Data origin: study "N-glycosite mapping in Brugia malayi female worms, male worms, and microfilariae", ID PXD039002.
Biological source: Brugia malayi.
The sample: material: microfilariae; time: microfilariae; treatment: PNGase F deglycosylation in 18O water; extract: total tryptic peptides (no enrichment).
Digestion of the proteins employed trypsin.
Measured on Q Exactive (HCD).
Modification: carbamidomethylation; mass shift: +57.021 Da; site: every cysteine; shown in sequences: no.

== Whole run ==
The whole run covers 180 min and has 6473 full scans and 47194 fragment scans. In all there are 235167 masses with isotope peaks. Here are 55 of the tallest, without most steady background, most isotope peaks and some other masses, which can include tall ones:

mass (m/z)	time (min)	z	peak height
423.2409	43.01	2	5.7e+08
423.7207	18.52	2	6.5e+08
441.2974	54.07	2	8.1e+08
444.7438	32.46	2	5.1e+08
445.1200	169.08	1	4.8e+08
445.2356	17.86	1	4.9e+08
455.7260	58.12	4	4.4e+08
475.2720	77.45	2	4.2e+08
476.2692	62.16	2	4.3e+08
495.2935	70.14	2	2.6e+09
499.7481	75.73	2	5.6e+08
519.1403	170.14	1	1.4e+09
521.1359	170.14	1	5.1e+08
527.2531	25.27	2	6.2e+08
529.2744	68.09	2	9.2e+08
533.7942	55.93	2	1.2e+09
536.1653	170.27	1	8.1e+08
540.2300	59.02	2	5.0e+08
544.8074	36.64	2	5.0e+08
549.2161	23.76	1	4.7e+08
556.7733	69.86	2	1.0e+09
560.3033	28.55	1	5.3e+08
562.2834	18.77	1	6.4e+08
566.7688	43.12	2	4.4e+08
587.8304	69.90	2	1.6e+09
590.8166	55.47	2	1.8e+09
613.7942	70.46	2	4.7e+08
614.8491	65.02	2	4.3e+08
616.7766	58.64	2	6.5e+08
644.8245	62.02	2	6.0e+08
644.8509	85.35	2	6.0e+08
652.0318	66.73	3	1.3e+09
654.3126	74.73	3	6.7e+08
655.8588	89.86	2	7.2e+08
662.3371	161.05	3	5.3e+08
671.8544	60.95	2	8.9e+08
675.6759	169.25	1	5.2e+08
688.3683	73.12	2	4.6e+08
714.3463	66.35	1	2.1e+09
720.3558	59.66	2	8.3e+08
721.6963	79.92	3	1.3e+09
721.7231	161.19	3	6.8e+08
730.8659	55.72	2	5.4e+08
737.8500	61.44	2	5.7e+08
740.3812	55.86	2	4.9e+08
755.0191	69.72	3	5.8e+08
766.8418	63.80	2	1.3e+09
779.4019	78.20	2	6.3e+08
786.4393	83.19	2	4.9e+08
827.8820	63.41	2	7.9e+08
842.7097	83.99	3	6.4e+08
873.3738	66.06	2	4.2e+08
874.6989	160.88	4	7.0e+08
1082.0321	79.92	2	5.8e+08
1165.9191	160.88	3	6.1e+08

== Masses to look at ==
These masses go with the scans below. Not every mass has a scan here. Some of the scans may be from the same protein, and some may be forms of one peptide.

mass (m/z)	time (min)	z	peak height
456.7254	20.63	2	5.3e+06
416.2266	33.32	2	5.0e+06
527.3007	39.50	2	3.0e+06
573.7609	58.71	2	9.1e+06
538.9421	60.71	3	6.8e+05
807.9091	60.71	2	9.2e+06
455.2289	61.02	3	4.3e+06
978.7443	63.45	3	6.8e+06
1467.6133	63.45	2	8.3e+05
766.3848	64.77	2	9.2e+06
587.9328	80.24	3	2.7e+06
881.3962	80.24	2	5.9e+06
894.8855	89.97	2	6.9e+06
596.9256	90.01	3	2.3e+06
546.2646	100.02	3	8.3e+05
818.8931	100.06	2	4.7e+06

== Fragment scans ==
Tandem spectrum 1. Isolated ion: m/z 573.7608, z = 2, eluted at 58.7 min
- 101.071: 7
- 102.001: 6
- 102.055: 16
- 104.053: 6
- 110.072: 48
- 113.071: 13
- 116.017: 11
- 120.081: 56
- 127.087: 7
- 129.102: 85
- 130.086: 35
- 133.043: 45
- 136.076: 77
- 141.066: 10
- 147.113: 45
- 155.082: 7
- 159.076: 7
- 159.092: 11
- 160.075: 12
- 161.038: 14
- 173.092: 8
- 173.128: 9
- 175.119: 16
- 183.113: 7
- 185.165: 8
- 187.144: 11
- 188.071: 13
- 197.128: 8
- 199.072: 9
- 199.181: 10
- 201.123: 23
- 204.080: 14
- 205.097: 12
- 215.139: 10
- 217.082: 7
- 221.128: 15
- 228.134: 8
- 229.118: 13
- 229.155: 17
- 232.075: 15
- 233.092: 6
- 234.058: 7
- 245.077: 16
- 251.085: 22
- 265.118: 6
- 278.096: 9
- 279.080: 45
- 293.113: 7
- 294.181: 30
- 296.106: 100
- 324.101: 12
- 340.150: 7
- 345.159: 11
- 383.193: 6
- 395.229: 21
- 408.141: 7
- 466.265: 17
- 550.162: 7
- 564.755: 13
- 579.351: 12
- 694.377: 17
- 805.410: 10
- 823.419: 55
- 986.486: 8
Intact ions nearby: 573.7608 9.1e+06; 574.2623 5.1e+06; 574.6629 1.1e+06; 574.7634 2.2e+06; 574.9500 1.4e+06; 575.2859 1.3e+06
Ranked matches:
#1 CYEDLATFK (confidence 99%)
Source protein: Translationally-controlled tumor protein homolog (bma-tct-1, A0A0J9Y3B9)
Peak identities: 102.055 (E immonium); 120.081 (F immonium); 129.102 (y1-H2O); 130.086 (y1-NH3); 133.043 (a1); 136.076 (Y immonium); 147.113 (y1); 155.082 (AT-H2O internal); 173.092 (AT internal); 201.123 (DL-CO internal); 217.082 (ED-CO internal); 229.118 (DL internal); 245.077 (ED internal); 265.118 (YE-CO internal); 293.113 (YE internal); 294.181 (y2); 296.106 (a2); 324.101 (b2); 395.229 (y3); 408.141 (YED internal); 466.265 (y4); 550.162 (b4-H2O); 564.755 (prec-H2O²⁺); 579.351 (y5); 694.377 (y6); 805.410 (y7-H2O); 823.419 (y7); 986.486 (y8)

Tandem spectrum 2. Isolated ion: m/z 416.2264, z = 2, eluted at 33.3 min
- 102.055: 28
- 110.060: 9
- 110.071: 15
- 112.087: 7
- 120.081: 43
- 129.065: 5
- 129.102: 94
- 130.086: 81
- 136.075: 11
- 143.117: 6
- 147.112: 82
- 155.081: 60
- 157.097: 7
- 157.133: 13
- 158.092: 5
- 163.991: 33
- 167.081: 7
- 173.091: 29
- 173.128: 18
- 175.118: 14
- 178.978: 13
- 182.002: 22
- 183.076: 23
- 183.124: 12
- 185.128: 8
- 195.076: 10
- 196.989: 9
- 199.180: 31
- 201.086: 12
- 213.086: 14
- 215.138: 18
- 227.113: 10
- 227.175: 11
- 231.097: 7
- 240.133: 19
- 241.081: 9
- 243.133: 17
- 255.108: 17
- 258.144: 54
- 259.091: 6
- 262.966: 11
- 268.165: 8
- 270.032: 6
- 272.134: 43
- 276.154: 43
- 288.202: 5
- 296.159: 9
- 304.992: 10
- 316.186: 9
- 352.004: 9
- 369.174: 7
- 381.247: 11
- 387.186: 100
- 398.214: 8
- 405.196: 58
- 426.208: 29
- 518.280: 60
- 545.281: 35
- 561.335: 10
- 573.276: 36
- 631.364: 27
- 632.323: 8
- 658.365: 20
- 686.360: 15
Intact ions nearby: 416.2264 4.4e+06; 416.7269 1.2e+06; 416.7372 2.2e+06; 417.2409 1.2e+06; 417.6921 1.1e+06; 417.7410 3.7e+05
Ranked matches:
#1 EALIEEK (confidence 95%)
Source protein: Translationally-controlled tumor protein homolog (bma-tct-1, A0A0J9Y3B9)
Peak identities: 102.055 (a1); 129.102 (y1-H2O); 130.086 (y1-NH3); 147.112 (y1); 157.133 (AL-CO internal); 173.091 (a2); 183.076 (b2-H2O); 185.128 (AL internal); 199.180 (LI-CO internal); 201.086 (b2); 215.138 (IE-CO internal); 227.175 (LI internal); 231.097 (EE-CO internal); 241.081 (EE-H2O internal); 243.133 (IE internal); 258.144 (y2-H2O); 259.091 (EE internal); 276.154 (y2); 296.159 (b3-H2O); 316.186 (y5²⁺); 387.186 (y3-H2O); 405.196 (y3); 518.280 (y4); 631.364 (y5)

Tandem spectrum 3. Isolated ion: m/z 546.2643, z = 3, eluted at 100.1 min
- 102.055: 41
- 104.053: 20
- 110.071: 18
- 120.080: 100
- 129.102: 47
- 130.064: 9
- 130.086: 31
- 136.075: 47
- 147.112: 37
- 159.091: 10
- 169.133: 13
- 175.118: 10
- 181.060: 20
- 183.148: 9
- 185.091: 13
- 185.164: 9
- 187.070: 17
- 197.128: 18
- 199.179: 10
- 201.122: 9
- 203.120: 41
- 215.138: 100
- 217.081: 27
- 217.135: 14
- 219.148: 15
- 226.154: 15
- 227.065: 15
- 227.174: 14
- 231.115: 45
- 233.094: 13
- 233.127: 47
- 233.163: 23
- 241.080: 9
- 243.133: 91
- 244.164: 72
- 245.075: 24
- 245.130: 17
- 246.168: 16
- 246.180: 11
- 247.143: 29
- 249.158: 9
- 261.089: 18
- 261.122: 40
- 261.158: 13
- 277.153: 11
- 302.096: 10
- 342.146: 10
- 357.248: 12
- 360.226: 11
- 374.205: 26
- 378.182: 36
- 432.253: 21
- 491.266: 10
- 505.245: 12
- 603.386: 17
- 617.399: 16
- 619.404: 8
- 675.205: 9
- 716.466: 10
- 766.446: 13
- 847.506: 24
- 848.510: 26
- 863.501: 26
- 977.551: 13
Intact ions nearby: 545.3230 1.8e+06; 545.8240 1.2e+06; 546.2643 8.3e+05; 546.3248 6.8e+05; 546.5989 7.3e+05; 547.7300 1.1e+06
Ranked matches:
#1 DEEDGEVPYLMLVK (confidence 99%)
Source protein: Translationally-controlled tumor protein homolog (bma-tct-1, A0A0J9Y3B9)
Peak identities: 102.055 (E immonium); 104.053 (M immonium); 129.102 (y1-H2O); 130.086 (y1-NH3); 136.075 (Y immonium); 147.112 (y1); 217.081 (a2); 227.065 (b2-H2O); 245.075 (b2); 246.180 (y2); 432.253 (y7²⁺); 603.386 (y5); 675.205 (b6); 766.446 (y6); 863.501 (y7)
Probable second peptide in the scan: IEMVFILPK, charge 2, m/z 545.32; its peaks: 243.133 (b2); 244.164 (y2); 357.248 (y3); 617.399 (y5); 716.466 (y6); 847.506 (y7)

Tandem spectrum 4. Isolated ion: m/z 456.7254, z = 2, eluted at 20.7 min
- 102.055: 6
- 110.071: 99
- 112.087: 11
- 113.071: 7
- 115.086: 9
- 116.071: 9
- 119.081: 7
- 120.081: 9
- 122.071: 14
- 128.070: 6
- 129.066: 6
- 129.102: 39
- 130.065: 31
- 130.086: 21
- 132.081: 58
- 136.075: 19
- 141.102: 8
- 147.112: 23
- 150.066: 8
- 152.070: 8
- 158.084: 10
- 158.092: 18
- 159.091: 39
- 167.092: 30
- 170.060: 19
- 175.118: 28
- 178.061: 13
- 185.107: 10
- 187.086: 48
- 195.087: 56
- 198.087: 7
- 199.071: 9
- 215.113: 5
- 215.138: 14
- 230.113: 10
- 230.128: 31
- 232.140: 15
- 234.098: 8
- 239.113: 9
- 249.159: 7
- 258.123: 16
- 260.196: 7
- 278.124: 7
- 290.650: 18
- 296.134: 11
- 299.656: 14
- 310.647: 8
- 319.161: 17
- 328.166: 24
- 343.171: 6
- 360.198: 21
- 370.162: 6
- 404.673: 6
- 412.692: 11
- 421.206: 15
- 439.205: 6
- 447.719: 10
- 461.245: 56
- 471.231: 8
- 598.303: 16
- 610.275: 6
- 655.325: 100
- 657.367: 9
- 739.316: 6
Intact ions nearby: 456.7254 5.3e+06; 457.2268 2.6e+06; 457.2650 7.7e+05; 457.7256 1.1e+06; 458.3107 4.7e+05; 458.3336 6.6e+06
Ranked matches:
#1 AWGHTQGR (confidence 99%)
Source protein: Large ribosomal subunit protein uL22 (bma-rpl-17, A0A0K0JP61)
Peak identities: 110.071 (H immonium); 112.087 (R-NH3 immonium); 158.092 (y1-NH3); 159.091 (W immonium); 167.092 (GH-CO internal); 175.118 (y1); 195.087 (GH internal); 215.113 (y2-NH3); 230.113 (TQ internal); 230.128 (a2); 232.140 (y2); 239.113 (HT internal); 258.123 (b2); 278.124 (GHT-H2O internal); 290.650 (y5-H2O²⁺); 296.134 (GHT internal); 299.656 (y5²⁺); 319.161 (y6-H2O²⁺); 328.166 (y6²⁺); 343.171 (y3-NH3); 360.198 (y3); 412.692 (y7-NH3²⁺); 421.206 (y7²⁺); 447.719 (prec-H2O²⁺); 461.245 (y4); 598.303 (y5); 655.325 (y6)

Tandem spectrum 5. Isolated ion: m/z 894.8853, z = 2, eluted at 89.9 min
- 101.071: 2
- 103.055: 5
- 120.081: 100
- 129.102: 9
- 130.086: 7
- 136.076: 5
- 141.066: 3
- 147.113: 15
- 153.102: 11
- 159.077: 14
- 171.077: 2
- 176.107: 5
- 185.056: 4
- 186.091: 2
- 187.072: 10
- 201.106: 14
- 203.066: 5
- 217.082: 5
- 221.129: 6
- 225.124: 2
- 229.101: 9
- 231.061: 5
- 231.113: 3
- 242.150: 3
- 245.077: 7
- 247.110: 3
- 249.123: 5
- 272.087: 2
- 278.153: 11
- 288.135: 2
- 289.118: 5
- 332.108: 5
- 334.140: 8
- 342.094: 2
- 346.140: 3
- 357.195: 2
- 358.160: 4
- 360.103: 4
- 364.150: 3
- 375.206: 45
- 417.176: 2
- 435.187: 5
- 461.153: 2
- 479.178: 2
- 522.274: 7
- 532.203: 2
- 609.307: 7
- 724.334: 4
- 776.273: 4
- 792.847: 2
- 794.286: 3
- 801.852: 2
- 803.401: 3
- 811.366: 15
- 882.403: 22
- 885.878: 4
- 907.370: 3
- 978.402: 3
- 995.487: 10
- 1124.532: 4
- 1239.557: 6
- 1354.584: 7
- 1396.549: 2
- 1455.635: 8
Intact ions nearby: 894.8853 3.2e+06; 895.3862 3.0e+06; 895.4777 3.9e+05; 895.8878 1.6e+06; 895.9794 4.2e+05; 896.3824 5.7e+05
Ranked matches:
#1 DAFTDDELASDSFPMK (confidence 99%)
Source protein: Translationally-controlled tumor protein homolog (bma-tct-1, A0A0J9Y3B9)
Peak identities: 120.081 (F immonium); 129.102 (y1-H2O); 130.086 (y1-NH3); 147.113 (y1); 159.077 (a2); 185.056 (SD-H2O internal); 187.072 (b2); 201.106 (PM-CO internal); 203.066 (SD internal); 217.082 (TD internal); 221.129 (FT-CO internal); 229.101 (PM internal); 231.061 (DD internal); 231.113 (FT-H2O internal); 245.077 (DE internal); 249.123 (FT internal); 278.153 (y2); 332.108 (TDD internal); 334.140 (b3); 342.094 (DDE-H2O internal); 346.140 (FTD-H2O internal); 357.195 (y3-H2O); 358.160 (DEL internal); 360.103 (DDE internal); 364.150 (FTD internal); 375.206 (y3); 417.176 (b4-H2O); 435.187 (b4); 461.153 (TDDE internal); 479.178 (FTDD internal); 522.274 (y4); 532.203 (b5-H2O); 609.307 (y5); 724.334 (y6); 776.273 (b7-H2O); 792.847 (y14-H2O²⁺); 794.286 (b7); 801.852 (y14²⁺); 811.366 (y7); 882.403 (y8); 885.878 (prec-H2O²⁺); 907.370 (b8); 978.402 (b9); 995.487 (y9); 1124.532 (y10); 1239.557 (y11); 1354.584 (y12); 1396.549 (b13-H2O); 1455.635 (y13)

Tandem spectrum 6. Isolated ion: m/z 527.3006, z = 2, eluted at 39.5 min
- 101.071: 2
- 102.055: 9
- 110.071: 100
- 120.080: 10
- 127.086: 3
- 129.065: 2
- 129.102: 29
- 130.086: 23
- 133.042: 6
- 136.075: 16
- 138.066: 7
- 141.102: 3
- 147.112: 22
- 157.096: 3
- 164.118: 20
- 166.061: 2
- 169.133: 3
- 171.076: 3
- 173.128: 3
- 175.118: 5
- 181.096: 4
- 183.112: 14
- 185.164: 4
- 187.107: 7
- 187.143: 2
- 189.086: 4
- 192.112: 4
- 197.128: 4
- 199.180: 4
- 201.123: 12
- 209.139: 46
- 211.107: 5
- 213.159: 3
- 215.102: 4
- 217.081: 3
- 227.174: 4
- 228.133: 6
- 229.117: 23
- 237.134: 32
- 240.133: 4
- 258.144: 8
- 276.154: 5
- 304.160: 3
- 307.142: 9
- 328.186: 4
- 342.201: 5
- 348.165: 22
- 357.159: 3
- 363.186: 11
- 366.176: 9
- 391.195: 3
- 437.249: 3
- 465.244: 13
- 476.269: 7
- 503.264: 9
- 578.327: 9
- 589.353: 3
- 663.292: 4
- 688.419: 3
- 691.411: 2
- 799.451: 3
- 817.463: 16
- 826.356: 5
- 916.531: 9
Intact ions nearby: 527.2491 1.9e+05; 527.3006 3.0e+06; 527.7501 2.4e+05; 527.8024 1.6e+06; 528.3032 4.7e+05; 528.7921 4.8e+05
Ranked matches:
#1 HVEVILSEK (confidence 99%)
Source protein: Large ribosomal subunit protein uL22 (bma-rpl-17, A0A0K0JP61)
Peak identities: 102.055 (E immonium); 110.071 (H immonium); 129.102 (y1-H2O); 130.086 (y1-NH3); 147.112 (y1); 173.128 (LS-CO internal); 183.112 (LS-H2O internal); 185.164 (VI-CO internal); 189.086 (SE-CO internal); 199.180 (IL-CO internal); 201.123 (LS internal); 209.139 (a2); 211.107 (VE-H2O internal); 213.159 (VI internal); 217.081 (SE internal); 227.174 (IL internal); 229.117 (VE internal); 237.134 (b2); 258.144 (y2-H2O); 276.154 (y2); 328.186 (VEV internal); 342.201 (EVI internal); 348.165 (b3-H2O); 363.186 (y3); 366.176 (b3); 437.249 (a4); 465.244 (b4); 476.269 (y4); 578.327 (b5); 589.353 (y5); 688.419 (y6); 691.411 (b6); 799.451 (y7-H2O); 817.463 (y7); 916.531 (y8)

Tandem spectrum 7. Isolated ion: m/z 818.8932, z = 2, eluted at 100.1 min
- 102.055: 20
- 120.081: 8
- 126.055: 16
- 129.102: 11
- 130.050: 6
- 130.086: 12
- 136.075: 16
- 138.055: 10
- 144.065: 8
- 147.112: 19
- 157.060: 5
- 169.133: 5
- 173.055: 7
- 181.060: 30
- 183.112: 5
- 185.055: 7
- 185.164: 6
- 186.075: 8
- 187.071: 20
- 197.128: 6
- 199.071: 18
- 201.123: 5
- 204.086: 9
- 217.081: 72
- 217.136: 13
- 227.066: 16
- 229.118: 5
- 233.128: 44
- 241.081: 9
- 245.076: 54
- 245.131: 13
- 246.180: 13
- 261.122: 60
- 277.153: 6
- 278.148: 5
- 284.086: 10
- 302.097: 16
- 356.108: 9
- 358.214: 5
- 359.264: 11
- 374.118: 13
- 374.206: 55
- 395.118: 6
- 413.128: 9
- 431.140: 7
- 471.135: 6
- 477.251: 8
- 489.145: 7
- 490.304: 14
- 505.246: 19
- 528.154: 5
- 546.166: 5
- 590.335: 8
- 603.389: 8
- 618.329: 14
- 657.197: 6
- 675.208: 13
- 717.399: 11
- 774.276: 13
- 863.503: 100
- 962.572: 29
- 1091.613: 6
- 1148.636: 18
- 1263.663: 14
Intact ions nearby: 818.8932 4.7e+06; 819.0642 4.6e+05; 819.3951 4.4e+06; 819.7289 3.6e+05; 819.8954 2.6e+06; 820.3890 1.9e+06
The same neutral mass as scan 3, at another charge and at about the same time. The peaks in common include that scan's b2, b6, y1, y2, y5 and y7.
Ranked matches:
#1 DEEDGEVPYLMLVK (confidence 99%)
Source protein: Translationally-controlled tumor protein homolog (bma-tct-1, A0A0J9Y3B9)
Peak identities: 102.055 (E immonium); 129.102 (y1-H2O); 130.086 (y1-NH3); 136.075 (Y immonium); 147.112 (y1); 169.133 (VP-CO internal); 173.055 (DG internal); 187.071 (GE internal); 197.128 (VP internal); 201.123 (EV-CO internal); 217.081 (a2); 217.136 (LM-CO internal); 227.066 (b2-H2O); 229.118 (EV internal); 233.128 (PY-CO internal); 245.076 (b2); 245.131 (LM internal); 246.180 (y2); 261.122 (PY internal); 277.153 (YL internal); 284.086 (EDG-H2O internal); 302.097 (EDG internal); 356.108 (b3-H2O); 358.214 (LML internal); 359.264 (y3); 374.118 (b3); 374.206 (PYL internal); 431.140 (EEDG internal); 471.135 (b4-H2O); 489.145 (b4); 490.304 (y4); 505.246 (PYLM internal); 528.154 (b5-H2O); 546.166 (b5); 603.389 (y5); 618.329 (PYLML internal); 657.197 (b6-H2O); 675.208 (b6); 717.399 (PYLMLV internal); 774.276 (b7); 863.503 (y7); 962.572 (y8); 1091.613 (y9); 1148.636 (y10); 1263.663 (y11)

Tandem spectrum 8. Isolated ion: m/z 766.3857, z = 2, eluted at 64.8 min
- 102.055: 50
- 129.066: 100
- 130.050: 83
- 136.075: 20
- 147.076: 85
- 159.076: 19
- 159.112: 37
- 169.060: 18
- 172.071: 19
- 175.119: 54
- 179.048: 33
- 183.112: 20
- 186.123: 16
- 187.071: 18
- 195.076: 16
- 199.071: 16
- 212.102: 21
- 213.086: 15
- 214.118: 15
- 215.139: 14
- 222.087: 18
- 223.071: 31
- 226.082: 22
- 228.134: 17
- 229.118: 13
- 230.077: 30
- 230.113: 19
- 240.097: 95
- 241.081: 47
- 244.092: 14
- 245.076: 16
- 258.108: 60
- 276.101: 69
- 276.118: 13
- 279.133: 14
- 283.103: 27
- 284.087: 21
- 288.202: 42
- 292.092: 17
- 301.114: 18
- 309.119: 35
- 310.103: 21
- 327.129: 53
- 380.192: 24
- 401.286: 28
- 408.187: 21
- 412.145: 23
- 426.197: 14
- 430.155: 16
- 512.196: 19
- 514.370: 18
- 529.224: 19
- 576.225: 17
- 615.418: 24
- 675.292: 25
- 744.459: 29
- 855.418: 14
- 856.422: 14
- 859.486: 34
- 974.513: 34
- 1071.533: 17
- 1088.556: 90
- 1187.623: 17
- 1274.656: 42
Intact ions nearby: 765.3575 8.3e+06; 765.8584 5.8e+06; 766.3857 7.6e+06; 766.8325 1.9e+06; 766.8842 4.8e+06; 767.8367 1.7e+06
Ranked matches:
#1 EQSVNDDETLILR (confidence 99%)
Source protein: BMA-TLN-1, isoform a (bma-tln-1, A0A0J9Y905)
Peak identities: 102.055 (a1); 175.119 (y1); 186.123 (VN-CO internal); 214.118 (VN internal); 215.139 (TL internal); 230.077 (ND internal); 230.113 (a2); 240.097 (b2-H2O); 241.081 (b2-NH3); 245.076 (DE internal); 258.108 (b2); 288.202 (y2); 327.129 (b3-H2O); 401.286 (y3); 426.197 (b4-H2O); 514.370 (y4); 615.418 (y5); 744.459 (y6); 859.486 (y7); 974.513 (y8); 1071.533 (y9-NH3); 1088.556 (y9); 1187.623 (y10); 1274.656 (y11)

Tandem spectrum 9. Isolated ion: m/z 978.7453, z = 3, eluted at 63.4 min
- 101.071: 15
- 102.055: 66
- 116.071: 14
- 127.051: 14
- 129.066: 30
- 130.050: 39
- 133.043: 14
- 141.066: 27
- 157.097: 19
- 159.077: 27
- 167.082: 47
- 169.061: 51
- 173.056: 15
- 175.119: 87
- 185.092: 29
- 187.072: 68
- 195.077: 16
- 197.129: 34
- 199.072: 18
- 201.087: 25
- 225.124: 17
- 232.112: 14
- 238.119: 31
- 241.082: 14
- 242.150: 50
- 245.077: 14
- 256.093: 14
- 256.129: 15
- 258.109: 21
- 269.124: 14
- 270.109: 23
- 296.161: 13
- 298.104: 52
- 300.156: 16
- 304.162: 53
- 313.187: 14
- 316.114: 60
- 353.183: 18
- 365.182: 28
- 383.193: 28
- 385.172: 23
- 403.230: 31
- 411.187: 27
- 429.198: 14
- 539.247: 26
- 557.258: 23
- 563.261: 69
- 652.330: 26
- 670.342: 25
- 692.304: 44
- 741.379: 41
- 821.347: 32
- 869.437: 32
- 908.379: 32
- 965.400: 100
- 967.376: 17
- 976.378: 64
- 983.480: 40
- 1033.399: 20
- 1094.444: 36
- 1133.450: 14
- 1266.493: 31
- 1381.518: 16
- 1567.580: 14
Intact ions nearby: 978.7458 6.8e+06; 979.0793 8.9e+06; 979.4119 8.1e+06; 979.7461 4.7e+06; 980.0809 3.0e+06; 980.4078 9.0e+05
Ranked matches:
#1 EGEIQLAGANPSAEGEDGDEGSEECVER (confidence 99%)
Source protein: Translationally-controlled tumor protein homolog (bma-tct-1, A0A0J9Y3B9)
Peak identities: 101.071 (Q immonium); 102.055 (a1); 129.066 (AG internal); 133.043 (C(cam) immonium); 157.097 (PS-CO internal); 159.077 (a2); 167.082 (PS-H2O internal); 169.061 (b2-H2O); 173.056 (DG internal); 175.119 (y1); 185.092 (PS internal); 187.072 (b2); 201.087 (AE internal); 238.119 (PSA-H2O internal); 242.150 (IQ internal); 245.077 (ED internal); 256.129 (PSA internal); 258.109 (AEG internal); 298.104 (b3-H2O); 300.156 (GEI internal); 304.162 (y2); 313.187 (QLA internal); 316.114 (b3); 385.172 (PSAE internal); 403.230 (y3); 411.187 (b4-H2O); 429.198 (b4); 539.247 (b5-H2O); 557.258 (b5); 563.261 (y4); 652.330 (b6-H2O); 670.342 (b6); 692.304 (y5); 741.379 (b7); 821.347 (y6); 869.437 (b9); 908.379 (y7); 965.400 (y8); 967.376 (y18-H2O²⁺); 976.378 (y18²⁺); 983.480 (b10); 1033.399 (y19²⁺); 1094.444 (y9); 1266.493 (y11); 1381.518 (y12); 1567.580 (y14)

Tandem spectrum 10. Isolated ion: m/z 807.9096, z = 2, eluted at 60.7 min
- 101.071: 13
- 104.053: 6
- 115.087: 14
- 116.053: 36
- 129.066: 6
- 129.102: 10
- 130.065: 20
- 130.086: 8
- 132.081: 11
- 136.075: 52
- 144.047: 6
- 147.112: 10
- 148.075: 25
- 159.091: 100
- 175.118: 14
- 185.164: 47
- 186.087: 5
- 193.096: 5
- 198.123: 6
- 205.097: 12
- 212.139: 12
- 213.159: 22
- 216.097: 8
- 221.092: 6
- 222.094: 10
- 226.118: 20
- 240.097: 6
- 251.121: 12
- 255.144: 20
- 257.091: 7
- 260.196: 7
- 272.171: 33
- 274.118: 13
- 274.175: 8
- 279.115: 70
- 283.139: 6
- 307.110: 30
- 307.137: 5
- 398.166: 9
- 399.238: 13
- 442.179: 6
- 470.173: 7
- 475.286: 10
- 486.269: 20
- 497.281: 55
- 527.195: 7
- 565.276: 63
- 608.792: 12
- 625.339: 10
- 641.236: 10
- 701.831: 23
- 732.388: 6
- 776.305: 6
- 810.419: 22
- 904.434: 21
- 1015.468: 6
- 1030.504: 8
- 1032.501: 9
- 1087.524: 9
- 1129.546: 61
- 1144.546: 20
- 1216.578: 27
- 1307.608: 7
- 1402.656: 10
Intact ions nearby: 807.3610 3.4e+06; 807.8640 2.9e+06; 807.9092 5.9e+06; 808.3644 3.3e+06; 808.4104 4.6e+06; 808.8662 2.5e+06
Ranked matches:
#1 VIWSPQGDEQSQLK (confidence 99%)
Source protein: BMA-TLN-1, isoform a (bma-tln-1, A0A0J9Y905)
Peak identities: 101.071 (Q immonium); 129.102 (y1-H2O); 130.086 (y1-NH3); 147.112 (y1); 159.091 (W immonium); 185.164 (a2); 186.087 (QG internal); 198.123 (PQ-CO internal); 213.159 (b2); 216.097 (QS internal); 226.118 (PQ internal); 260.196 (y2); 274.118 (WS internal); 283.139 (PQG internal); 398.166 (PQGD internal); 399.238 (b3); 475.286 (y4); 486.269 (b4); 565.276 (y10²⁺); 608.792 (y11²⁺); 701.831 (y12²⁺); 732.388 (y6); 904.434 (y8); 1015.468 (y9-NH3); 1032.501 (y9); 1129.546 (y10); 1216.578 (y11); 1402.656 (y12)

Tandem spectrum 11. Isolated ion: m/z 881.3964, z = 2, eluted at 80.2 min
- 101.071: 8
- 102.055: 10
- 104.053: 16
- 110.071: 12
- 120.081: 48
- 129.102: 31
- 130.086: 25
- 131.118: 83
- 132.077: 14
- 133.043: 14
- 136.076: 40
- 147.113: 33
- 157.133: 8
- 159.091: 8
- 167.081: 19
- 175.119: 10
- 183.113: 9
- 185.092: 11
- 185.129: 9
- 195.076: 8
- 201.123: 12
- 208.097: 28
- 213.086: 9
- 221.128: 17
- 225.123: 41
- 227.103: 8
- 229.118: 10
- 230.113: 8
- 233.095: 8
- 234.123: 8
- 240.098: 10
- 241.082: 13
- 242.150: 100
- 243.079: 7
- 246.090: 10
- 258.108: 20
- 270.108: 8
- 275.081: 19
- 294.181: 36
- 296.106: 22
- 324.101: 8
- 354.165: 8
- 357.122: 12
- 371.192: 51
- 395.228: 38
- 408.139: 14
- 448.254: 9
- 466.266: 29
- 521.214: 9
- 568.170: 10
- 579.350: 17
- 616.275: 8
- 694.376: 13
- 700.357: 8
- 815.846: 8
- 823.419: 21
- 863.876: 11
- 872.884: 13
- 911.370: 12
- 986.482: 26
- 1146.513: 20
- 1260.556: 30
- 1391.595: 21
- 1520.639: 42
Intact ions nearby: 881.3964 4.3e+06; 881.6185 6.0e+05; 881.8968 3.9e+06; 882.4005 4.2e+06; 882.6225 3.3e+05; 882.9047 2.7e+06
Against scan 1, this peptide measures about 615.27 Da heavier. The peaks in common include that scan's y1, y2, y3, y4, y5, y6, y7 and y8.
Ranked matches:
#1 LQEMNCYEDLATFK (confidence 99%)
Source protein: Translationally-controlled tumor protein homolog (bma-tct-1, A0A0J9Y3B9)
Peak identities: 101.071 (Q immonium); 102.055 (E immonium); 104.053 (M immonium); 120.081 (F immonium); 129.102 (y1-H2O); 130.086 (y1-NH3); 133.043 (C(cam) immonium); 136.076 (Y immonium); 147.113 (y1); 157.133 (LA-CO internal); 185.129 (LA internal); 201.123 (DL-CO internal); 225.123 (b2-NH3); 229.118 (DL internal); 230.113 (QE-CO internal); 240.098 (QE-H2O internal); 242.150 (b2); 246.090 (MN internal); 258.108 (QE internal); 275.081 (NC internal); 294.181 (y2); 296.106 (CY-CO internal); 324.101 (CY internal); 354.165 (b3-NH3); 371.192 (b3); 395.228 (y3); 408.139 (YED internal); 448.254 (y4-H2O); 466.266 (y4); 568.170 (CYED internal); 579.350 (y5); 616.275 (b5); 694.376 (y6); 815.846 (y13-H2O²⁺); 823.419 (y7); 872.884 (prec-NH3²⁺); 986.482 (y8); 1146.513 (y9); 1260.556 (y10); 1391.595 (y11); 1520.639 (y12)

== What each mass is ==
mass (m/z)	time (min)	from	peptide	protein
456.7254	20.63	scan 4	AWGHTQGR	bma-rpl-17
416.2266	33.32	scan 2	EALIEEK	bma-tct-1
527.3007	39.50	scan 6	HVEVILSEK	bma-rpl-17
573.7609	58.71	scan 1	CYEDLATFK	bma-tct-1
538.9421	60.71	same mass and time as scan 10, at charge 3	VIWSPQGDEQSQLK	bma-tln-1
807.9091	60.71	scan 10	VIWSPQGDEQSQLK	bma-tln-1
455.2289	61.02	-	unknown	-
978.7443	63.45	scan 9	EGEIQLAGANPSAEGEDGDEGSEECVER	bma-tct-1
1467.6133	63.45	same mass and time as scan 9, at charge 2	EGEIQLAGANPSAEGEDGDEGSEECVER	bma-tct-1
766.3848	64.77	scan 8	EQSVNDDETLILR	bma-tln-1
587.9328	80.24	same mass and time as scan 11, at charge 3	LQEMNCYEDLATFK	bma-tct-1
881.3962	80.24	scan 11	LQEMNCYEDLATFK	bma-tct-1
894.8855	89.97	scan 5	DAFTDDELASDSFPMK	bma-tct-1
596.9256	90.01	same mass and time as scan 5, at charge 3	DAFTDDELASDSFPMK	bma-tct-1
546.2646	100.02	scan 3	DEEDGEVPYLMLVK	bma-tct-1
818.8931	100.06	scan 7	DEEDGEVPYLMLVK	bma-tct-1

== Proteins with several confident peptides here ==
- Scans 1, 2, 3, 5, 7, 9 and 11: 6 peptides of Translationally-controlled tumor protein homolog (bma-tct-1, A0A0J9Y3B9). These scans cover residues 6-21, 39-66, 76-89 and 160-180 of its 181 residues.
- Scans 4 and 6: 2 peptides of Large ribosomal subunit protein uL22 (bma-rpl-17, A0A0K0JP61). These scans cover residues 77-84 and 147-155 of its 186 residues.
- Scans 8 and 10: 2 peptides of BMA-TLN-1, isoform a (bma-tln-1, A0A0J9Y905). These scans cover residues 8-21 and 200-212 of its 2542 residues.